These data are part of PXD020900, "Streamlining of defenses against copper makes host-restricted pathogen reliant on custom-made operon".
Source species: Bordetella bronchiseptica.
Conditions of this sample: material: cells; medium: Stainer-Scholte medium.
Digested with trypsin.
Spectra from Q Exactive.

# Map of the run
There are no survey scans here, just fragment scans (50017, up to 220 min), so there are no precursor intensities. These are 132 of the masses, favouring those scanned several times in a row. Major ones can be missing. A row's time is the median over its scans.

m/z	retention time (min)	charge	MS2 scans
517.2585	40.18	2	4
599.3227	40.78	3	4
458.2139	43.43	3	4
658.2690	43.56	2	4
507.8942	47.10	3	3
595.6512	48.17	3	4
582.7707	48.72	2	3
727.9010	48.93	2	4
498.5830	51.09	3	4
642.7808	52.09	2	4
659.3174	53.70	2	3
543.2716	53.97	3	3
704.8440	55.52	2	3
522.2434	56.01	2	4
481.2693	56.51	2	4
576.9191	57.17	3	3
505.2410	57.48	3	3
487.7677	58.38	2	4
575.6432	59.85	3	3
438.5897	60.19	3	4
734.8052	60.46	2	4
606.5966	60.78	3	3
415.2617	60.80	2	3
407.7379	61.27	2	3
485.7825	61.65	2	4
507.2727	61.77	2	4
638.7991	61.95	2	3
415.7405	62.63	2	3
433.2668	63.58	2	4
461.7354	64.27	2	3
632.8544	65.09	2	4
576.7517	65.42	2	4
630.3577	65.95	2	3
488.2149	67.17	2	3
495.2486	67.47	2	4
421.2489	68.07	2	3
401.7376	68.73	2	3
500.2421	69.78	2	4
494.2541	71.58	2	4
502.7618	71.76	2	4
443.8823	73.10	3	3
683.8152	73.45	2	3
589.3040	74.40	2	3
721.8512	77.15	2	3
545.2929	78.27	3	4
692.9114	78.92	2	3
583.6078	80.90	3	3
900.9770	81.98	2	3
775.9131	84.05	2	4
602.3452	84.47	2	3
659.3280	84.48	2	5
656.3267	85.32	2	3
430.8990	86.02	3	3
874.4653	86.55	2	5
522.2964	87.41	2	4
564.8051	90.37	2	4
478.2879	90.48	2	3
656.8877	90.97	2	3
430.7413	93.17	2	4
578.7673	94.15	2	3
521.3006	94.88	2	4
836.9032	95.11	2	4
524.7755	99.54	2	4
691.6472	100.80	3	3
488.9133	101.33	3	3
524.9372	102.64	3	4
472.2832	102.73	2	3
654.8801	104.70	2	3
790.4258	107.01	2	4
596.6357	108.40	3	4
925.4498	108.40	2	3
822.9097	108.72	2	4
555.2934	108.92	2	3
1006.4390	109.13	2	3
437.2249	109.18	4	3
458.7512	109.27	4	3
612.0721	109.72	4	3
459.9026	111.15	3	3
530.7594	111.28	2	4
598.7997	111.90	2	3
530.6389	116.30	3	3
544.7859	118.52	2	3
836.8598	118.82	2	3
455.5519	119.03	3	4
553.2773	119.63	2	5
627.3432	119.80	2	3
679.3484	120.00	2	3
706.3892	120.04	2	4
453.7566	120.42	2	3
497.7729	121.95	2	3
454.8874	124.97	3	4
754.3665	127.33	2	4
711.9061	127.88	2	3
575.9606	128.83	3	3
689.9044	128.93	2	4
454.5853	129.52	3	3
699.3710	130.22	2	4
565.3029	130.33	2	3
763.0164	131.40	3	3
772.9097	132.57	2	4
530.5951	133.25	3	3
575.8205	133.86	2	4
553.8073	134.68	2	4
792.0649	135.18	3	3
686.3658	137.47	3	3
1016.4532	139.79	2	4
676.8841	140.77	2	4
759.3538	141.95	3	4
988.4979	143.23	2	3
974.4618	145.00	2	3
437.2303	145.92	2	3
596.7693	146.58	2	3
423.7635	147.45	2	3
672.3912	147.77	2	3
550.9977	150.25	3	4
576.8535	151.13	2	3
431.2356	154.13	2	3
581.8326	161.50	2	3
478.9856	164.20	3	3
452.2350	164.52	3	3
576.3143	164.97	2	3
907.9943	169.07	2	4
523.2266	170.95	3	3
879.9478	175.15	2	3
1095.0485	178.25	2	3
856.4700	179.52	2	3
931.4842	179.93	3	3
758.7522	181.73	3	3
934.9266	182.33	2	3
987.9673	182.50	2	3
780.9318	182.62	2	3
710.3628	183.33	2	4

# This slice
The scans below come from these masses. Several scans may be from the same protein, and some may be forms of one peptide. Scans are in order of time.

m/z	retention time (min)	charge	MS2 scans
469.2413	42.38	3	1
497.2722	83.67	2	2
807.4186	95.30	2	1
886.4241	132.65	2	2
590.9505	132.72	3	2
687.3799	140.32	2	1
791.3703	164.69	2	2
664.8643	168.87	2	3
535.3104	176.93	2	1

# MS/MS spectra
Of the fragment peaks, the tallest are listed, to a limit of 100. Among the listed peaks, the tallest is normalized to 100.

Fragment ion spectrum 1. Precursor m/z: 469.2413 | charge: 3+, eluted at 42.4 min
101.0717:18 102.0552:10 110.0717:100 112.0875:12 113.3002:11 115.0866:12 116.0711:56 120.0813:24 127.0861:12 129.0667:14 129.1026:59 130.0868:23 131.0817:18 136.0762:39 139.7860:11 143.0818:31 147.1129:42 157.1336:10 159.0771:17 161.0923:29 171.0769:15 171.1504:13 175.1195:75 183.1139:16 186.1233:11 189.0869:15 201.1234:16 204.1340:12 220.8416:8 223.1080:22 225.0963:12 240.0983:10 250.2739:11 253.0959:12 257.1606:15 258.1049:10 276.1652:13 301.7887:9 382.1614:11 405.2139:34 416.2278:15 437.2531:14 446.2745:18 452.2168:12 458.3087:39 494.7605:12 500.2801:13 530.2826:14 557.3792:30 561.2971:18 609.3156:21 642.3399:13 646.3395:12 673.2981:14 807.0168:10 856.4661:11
Labelled peaks: 175.1195: y1 +R; 416.2278: y4 +PSG; 437.2531: y8 2+; 494.7605: y9 2+ +D; 530.2826: y10 2+ +A; 609.3156: y12 2+ +SA; 189.0869: b2 +ST; 642.3399: y6-NH3; 856.4661: y8-NH3; 171.0769: b2-H2O; 258.1049: b3-H2O; 161.0923: a2; 112.0875: imm. R-NH3
Leading candidate: STSAADTLSRPSGR, 90%

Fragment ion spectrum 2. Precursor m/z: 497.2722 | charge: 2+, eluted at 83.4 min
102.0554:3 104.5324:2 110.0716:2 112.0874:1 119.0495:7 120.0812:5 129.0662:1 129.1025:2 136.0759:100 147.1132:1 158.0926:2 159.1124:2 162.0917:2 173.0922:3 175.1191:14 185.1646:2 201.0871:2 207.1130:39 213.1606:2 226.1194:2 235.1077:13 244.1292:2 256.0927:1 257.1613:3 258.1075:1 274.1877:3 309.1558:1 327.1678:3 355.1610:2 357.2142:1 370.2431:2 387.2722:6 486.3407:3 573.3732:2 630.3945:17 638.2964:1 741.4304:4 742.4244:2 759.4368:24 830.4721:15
Labelled peaks: 175.1191: y1 +R; 274.1877: y2 +V; 387.2722: y3 +L; 486.3407: y4 +V; 573.3732: y5 +S; 630.3945: y6 +G; 759.4368: y7 +E; 830.4721: y8 +A; 235.1077: b2 +YA; 158.0926: y1-NH3; 257.1613: y2-NH3; 370.2431: y3-NH3; 741.4304: y7-H2O; 207.1130: a2; 173.0922: internal-AE-CO; 185.1646: internal-VL-CO; 201.0871: internal-AE; 213.1606: internal-VL; 226.1194: internal-GSV-H2O; 244.1292: internal-GSV; 258.1075: internal-AEG; 357.2142: internal-GSVL; 102.0554: imm. E; 112.0874: imm. R-NH3; 136.0759: imm. Y
Leading candidate: YAEGSVLVR, 99%

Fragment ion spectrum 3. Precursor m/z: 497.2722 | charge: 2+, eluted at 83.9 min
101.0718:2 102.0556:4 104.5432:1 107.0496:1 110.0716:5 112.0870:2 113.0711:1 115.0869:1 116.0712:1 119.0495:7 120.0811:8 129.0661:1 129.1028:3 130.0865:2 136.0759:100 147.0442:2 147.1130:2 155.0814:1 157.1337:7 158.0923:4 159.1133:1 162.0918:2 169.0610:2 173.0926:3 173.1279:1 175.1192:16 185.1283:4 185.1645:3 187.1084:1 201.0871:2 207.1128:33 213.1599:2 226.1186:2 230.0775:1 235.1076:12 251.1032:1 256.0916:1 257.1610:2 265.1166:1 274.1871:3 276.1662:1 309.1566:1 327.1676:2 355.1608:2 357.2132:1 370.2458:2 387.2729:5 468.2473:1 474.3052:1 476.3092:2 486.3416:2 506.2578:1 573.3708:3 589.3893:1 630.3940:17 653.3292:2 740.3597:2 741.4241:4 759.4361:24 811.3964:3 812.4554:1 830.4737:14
The same precursor as scan 2. Shared peaks include that scan's y1, y2, y3, y4, y5, y6, y7 and y8.
Labelled peaks: 175.1192: y1 +R; 274.1871: y2 +V; 387.2729: y3 +L; 486.3416: y4 +V; 573.3708: y5 +S; 630.3940: y6 +G; 759.4361: y7 +E; 830.4737: y8 +A; 235.1076: b2 +YA; 158.0923: y1-NH3; 257.1610: y2-NH3; 370.2458: y3-NH3; 741.4241: y7-H2O; 812.4554: y8-H2O; 207.1128: a2; 159.1133: internal-SV-CO; 173.0926: internal-AE-CO; 185.1645: internal-VL-CO; 187.1084: internal-SV; 201.0871: internal-AE; 213.1599: internal-VL; 357.2132: internal-GSVL; 102.0556: imm. E; 112.0870: imm. R-NH3; 136.0759: imm. Y
Leading candidate: YAEGSVLVR, 99%

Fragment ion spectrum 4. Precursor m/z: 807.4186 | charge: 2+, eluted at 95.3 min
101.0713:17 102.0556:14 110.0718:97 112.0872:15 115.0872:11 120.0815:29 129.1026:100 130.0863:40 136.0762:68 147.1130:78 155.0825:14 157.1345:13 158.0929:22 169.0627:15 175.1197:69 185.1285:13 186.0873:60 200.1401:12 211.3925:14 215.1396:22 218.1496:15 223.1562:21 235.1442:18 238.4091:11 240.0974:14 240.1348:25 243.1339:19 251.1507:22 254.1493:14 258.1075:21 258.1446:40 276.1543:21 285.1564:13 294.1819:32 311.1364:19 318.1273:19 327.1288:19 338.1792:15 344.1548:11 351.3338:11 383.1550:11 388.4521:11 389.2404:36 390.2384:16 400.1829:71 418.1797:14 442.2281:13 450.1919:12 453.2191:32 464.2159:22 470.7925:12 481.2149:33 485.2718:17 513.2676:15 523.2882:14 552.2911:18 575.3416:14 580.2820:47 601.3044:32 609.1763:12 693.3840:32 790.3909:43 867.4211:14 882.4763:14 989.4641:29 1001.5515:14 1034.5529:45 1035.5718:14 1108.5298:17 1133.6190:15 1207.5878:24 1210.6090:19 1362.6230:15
Labelled peaks: 147.1130: y1 +K; 276.1543: y2 +E; 389.2404: y3 +L; 575.3416: y5 +SV; 1034.5529: y9; 1133.6190: y10 +V; 344.1548: b4; 481.2149: b5 +H; 580.2820: b6 +V; 867.4211: b8 +LC[Propionamide]; 129.1026: y1-H2O; 130.0863: y1-NH3; 258.1446: y2-H2O; 327.1288: b4-NH3; 338.1792: b7-H2O 2+; 1108.5298: b11-H2O; 1207.5878: b12-H2O; 101.0713: a2; 453.2191: a5; 552.2911: a6; 102.0556: imm. E; 110.0718: imm. H
Leading candidate: AGNTHVLC[Propionamide]TASVLEK, 70%

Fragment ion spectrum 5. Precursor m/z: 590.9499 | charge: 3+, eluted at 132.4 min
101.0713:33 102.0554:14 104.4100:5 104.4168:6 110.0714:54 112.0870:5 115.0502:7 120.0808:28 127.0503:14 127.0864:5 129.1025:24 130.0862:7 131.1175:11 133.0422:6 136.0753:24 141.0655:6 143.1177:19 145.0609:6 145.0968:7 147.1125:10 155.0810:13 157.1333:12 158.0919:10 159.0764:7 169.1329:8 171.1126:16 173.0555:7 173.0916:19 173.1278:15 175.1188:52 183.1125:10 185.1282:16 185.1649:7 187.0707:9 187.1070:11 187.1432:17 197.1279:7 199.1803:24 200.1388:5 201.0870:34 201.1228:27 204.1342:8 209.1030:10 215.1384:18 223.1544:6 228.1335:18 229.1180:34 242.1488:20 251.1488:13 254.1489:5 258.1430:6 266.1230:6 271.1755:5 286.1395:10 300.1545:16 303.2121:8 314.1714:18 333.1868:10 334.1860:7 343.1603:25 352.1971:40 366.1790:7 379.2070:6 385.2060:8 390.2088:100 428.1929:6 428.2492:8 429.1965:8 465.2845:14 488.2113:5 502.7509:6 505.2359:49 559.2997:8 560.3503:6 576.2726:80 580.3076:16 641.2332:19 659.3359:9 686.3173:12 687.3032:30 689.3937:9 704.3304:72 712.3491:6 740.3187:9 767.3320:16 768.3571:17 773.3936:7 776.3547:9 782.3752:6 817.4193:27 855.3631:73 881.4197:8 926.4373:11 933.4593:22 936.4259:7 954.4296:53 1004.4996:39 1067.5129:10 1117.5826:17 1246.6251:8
Labelled peaks: 175.1188: y1 +R; 333.1868: y3 +GT; 390.2088: y4 +G; 505.2359: y5 +D; 576.2726: y6 +A; 704.3304: y7 +Q; 817.4193: y8 +L; 215.1384: b2 +TL; 352.1971: b3 +H; 465.2845: b4 +L; 580.3076: b5 +D; 855.3631: b7 +C[Carbamidomethyl]D; 954.4296: b8 +V; 1067.5129: b9 +L; 158.0919: y1-NH3; 488.2113: y5-NH3; 686.3173: y7-H2O; 687.3032: y7-NH3; 197.1279: b2-H2O; 334.1860: b3-H2O; 936.4259: b8-H2O; 187.1432: a2; 926.4373: a8; 141.0655: internal-GT-H2O; 145.0609: internal-DG-CO; 159.0764: internal-GT; 173.0555: internal-DG; 187.0707: internal-AD; 201.1228: internal-LD-CO; 223.1544: internal-LH-CO; 229.1180: internal-LD; 242.1488: internal-LQ; 251.1488: internal-LH; 366.1790: internal-HLD; 101.0713: imm. Q; 110.0714: imm. H; 112.0870: imm. R-NH3; 133.0422: imm. C(cam)
Leading candidate: TLHLDC[Carbamidomethyl]DVLQADGGTR, 99%
Probable second peptide in the scan: GGLDLAELADEEEKKR (3+), giving 115.0502: b2; 228.1335: b3; 303.2121: y2; 343.1603: b4; 560.3503: y4; 689.3937: y5; 933.4593: y7; 1004.4996: y8; 1117.5826: y9; 1246.6251: y10

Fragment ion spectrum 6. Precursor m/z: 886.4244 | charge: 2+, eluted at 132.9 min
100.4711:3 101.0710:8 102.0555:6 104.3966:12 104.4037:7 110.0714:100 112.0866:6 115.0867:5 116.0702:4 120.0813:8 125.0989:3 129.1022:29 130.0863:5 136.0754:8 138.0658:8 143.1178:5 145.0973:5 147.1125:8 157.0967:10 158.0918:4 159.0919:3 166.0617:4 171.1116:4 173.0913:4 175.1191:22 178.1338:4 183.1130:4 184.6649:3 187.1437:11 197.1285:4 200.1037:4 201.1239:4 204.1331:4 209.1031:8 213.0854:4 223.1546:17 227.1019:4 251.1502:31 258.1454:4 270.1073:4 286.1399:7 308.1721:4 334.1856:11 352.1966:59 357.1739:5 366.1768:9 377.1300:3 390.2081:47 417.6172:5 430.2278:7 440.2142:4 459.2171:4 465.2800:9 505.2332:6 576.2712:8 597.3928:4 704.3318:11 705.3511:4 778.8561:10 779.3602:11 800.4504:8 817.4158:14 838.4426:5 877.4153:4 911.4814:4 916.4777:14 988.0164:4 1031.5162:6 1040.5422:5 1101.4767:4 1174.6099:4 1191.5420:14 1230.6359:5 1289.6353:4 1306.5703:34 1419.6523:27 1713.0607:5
Labelled peaks: 175.1191: y1 +R; 390.2081: y4 +GGT; 505.2332: y5 +D; 576.2712: y6 +A; 704.3318: y7 +Q; 817.4158: y8 +L; 916.4777: y9 +V; 1031.5162: y10 +D; 1191.5420: y11 +C[Carbamidomethyl]; 1306.5703: y12 +D; 1419.6523: y13 +L; 778.8561: y14 2+ +H; 352.1966: b3 +TLH; 465.2800: b4 +L; 158.0918: y1-NH3; 197.1285: b2-H2O; 334.1856: b3-H2O; 187.1437: a2; 877.4153: precursor-NH3 2+; 200.1037: internal-QA; 223.1546: internal-LH-CO; 251.1502: internal-LH; 366.1768: internal-HLD; 101.0710: imm. Q; 110.0714: imm. H; 112.0866: imm. R-NH3; 779.3602: y14 2+ 13C
Leading candidate: TLHLDC[Carbamidomethyl]DVLQADGGTR at M+1, 99%

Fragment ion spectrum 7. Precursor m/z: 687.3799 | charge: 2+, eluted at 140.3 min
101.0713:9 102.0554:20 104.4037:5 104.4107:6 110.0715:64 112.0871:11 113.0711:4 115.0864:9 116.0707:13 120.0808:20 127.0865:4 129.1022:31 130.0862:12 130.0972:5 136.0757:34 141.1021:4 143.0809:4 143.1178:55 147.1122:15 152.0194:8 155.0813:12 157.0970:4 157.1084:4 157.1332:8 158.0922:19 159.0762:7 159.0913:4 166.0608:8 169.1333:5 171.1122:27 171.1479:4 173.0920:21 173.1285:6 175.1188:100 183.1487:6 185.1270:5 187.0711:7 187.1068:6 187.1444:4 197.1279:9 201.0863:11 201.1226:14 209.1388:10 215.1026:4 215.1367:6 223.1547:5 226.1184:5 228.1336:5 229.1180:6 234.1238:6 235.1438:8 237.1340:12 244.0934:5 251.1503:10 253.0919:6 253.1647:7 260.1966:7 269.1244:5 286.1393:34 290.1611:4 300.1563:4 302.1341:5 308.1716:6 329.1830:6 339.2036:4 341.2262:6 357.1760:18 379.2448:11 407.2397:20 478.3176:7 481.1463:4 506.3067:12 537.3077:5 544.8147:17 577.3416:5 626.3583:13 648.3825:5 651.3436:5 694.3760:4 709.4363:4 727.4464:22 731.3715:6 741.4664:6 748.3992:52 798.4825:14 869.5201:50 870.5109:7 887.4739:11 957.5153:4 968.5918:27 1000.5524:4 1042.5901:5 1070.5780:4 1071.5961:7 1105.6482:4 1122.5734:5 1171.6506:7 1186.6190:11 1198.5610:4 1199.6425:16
Labelled peaks: 175.1188: y1 +R; 651.3436: y5; 748.3992: y6 +P; 544.8147: y9 2+ +ALR; 171.1122: b2 +AV; 286.1393: b3 +D; 357.1760: b4 +A; 626.3583: b6 +LR; 957.5153: b9 +PFS; 1199.6425: b11 +LE; 157.1084: y1-H2O; 158.0922: y1-NH3; 731.3715: y6-NH3; 887.4739: y7-NH3; 1000.5524: y8-NH3; 1071.5961: y9-NH3; 1186.6190: y10-NH3; 143.1178: a2; 329.1830: a4; 1171.6506: a11; 300.1563: internal-DAL; 341.2262: internal-ALR; 102.0554: imm. E; 112.0871: imm. R-NH3; 120.0808: imm. F
Leading candidate: AVDALRPFSLER, 99%
Probable second peptide in the scan: VGIHVAAPGLAITR (2+), giving 157.0970: b2; 407.2397: b4; 506.3067: b5; 577.3416: b6; 648.3825: b7; 727.4464: y7; 798.4825: y8; 869.5201: y9; 968.5918: y10; 1105.6482: y11

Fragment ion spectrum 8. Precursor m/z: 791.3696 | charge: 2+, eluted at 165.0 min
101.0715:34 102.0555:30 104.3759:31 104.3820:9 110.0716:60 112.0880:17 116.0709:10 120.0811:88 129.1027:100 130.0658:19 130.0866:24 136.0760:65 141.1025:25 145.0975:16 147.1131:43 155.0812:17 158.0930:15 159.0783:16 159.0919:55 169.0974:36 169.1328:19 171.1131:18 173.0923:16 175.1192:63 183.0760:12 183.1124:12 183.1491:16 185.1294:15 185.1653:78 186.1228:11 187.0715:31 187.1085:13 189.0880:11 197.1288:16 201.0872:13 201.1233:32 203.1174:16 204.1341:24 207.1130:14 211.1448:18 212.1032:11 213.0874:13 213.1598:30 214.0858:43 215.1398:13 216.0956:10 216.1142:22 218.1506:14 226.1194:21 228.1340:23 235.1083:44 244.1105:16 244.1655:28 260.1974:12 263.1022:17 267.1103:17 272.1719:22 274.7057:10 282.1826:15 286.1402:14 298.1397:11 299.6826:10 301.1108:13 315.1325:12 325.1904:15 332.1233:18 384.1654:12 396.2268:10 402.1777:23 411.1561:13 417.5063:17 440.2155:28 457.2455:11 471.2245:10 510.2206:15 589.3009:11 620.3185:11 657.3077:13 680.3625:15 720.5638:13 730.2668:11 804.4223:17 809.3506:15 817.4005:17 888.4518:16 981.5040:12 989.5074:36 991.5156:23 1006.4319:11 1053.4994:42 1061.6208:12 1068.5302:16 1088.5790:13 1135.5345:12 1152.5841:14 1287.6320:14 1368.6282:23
Labelled peaks: 175.1192: y1 +R; 272.1719: y2 +P; 1053.4994: y9; 1152.5841: y10 +V; 187.0715: b2 +GE; 158.0930: y1-NH3; 888.4518: y8-CH4SO; 989.5074: y9-CH4SO; 1088.5790: y10-CH4SO; 1135.5345: y10-NH3; 159.0783: a2; 216.0956: a3; 102.0555: imm. E; 112.0880: imm. R-NH3; 136.0760: imm. Y; 159.0919: imm. W
Leading candidate: GEGWVTAEYGM[Oxidation]LPR, 50%

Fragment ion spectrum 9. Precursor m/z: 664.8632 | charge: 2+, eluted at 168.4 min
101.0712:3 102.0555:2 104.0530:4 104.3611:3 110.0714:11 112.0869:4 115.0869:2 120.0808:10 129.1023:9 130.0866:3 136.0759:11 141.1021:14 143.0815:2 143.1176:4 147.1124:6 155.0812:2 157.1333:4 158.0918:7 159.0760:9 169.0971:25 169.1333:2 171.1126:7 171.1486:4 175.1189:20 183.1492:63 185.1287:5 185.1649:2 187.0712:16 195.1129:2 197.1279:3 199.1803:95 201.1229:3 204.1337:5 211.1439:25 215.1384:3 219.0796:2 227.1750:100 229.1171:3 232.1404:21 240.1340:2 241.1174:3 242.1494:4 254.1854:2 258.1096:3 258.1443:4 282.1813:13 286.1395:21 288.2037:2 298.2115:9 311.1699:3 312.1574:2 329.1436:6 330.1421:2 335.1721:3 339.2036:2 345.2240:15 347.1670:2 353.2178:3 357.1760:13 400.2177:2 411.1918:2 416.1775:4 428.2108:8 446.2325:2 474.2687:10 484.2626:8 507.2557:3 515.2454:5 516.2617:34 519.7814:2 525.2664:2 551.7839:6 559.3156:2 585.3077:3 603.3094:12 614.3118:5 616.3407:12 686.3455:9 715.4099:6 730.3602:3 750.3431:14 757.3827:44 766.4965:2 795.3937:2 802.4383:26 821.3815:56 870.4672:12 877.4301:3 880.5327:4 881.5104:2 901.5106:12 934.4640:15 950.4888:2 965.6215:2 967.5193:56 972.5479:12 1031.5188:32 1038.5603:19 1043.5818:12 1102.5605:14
Labelled peaks: 175.1189: y1 +R; 232.1404: y2 +G; 347.1670: y3 +D; 446.2325: y4 +V; 559.3156: y5 +L; 616.3407: y6 +G; 715.4099: y7 +V; 802.4383: y8 +S; 901.5106: y9 +V; 972.5479: y10 +A; 1043.5818: y11 +A; 187.0712: b2 +DA; 286.1395: b3 +V; 357.1760: b4 +A; 428.2108: b5 +A; 614.3118: b7 +VS; 158.0918: y1-NH3; 330.1421: y3-NH3; 159.0760: a2; 258.1443: a3; 400.2177: a5; 112.0869: imm. R-NH3
Leading candidate: DAVAAVSVGLVDGR, 99%
Probable second peptide in the scan: LLAPIAM[Oxidation]EEGLR (2+), giving 227.1750: b2; 288.2037: y2; 298.2115: b3; 345.2240: y3; 474.2687: y4; 603.3094: y5; 750.3431: y6; 821.3815: y7; 934.4640: y8; 1031.5188: y9; 1102.5605: y10

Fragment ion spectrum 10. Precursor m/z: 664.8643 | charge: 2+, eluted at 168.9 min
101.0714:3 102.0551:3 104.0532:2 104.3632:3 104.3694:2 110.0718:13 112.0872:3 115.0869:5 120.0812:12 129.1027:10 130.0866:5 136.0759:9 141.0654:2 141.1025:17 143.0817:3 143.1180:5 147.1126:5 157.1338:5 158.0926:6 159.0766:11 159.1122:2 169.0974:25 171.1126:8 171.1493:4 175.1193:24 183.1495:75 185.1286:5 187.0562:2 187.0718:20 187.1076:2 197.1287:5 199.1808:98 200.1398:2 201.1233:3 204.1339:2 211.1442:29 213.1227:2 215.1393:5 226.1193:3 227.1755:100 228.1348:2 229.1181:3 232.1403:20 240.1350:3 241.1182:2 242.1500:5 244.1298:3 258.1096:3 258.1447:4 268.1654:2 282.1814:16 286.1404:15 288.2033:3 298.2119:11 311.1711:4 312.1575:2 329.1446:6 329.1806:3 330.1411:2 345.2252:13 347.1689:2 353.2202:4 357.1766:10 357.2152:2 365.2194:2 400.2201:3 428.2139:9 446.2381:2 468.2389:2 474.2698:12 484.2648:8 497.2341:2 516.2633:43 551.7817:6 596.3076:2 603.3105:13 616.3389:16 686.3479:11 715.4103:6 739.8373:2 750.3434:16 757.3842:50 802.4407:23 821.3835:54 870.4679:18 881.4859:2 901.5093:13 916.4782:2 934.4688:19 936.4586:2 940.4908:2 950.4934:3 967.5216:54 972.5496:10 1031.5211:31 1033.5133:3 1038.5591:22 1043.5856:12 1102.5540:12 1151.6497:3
The same precursor as scan 9. Recurring here: scan 9's y3, y4, y6, y7, y8, y9, y10 and y11.
Labelled peaks: 175.1193: y1 +R; 232.1403: y2 +G; 347.1689: y3 +D; 446.2381: y4 +V; 616.3389: y6 +GL; 715.4103: y7 +V; 802.4407: y8 +S; 901.5093: y9 +V; 972.5496: y10 +A; 1043.5856: y11 +A; 187.0718: b2 +DA; 286.1404: b3 +V; 357.1766: b4 +A; 428.2139: b5 +A; 158.0926: y1-NH3; 330.1411: y3-NH3; 596.3076: b7-H2O; 159.0766: a2; 258.1447: a3; 329.1806: a4; 400.2201: a5; 112.0872: imm. R-NH3
Leading candidate: DAVAAVSVGLVDGR, 99%
Probable second peptide in the scan: LLAPIAM[Oxidation]EEGLR (2+), giving 227.1755: b2; 288.2033: y2; 298.2119: b3; 345.2252: y3; 474.2698: y4; 603.3105: y5; 750.3434: y6; 821.3835: y7; 934.4688: y8; 1031.5211: y9; 1102.5540: y10

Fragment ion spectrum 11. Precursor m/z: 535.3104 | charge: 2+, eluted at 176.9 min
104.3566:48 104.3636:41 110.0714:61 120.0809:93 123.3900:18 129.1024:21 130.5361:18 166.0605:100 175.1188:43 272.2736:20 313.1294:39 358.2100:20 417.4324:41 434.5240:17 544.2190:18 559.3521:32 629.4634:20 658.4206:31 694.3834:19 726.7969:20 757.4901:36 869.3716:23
Labelled peaks: none made
Leading candidate: no peptide assigned

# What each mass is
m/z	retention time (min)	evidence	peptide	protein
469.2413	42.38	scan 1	STSAADTLSRPSGR	rph
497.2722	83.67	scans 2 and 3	YAEGSVLVR	rph
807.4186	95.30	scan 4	AGNTHVLC[Propionamide]TASVLEK (uncertain)	rph, if the peptide is right
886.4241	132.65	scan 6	TLHLDC[Carbamidomethyl]DVLQADGGTR at M+1	rph
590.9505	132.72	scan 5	TLHLDC[Carbamidomethyl]DVLQADGGTR	rph
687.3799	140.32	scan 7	AVDALRPFSLER	rph
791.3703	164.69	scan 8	GEGWVTAEYGM[Oxidation]LPR (uncertain)	rph, if the peptide is right
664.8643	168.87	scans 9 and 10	DAVAAVSVGLVDGR	rph
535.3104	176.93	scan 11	no label	-

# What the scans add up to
- Scans 1, 2, 3, 5, 6, 7, 9 and 10: 5 peptides of Ribonuclease PH (rph, Q7WI90). These scans cover residues 2-27, 32-40, 120-135 and 166-179 of its 246 residues. Scans 4 and 8 may belong here too.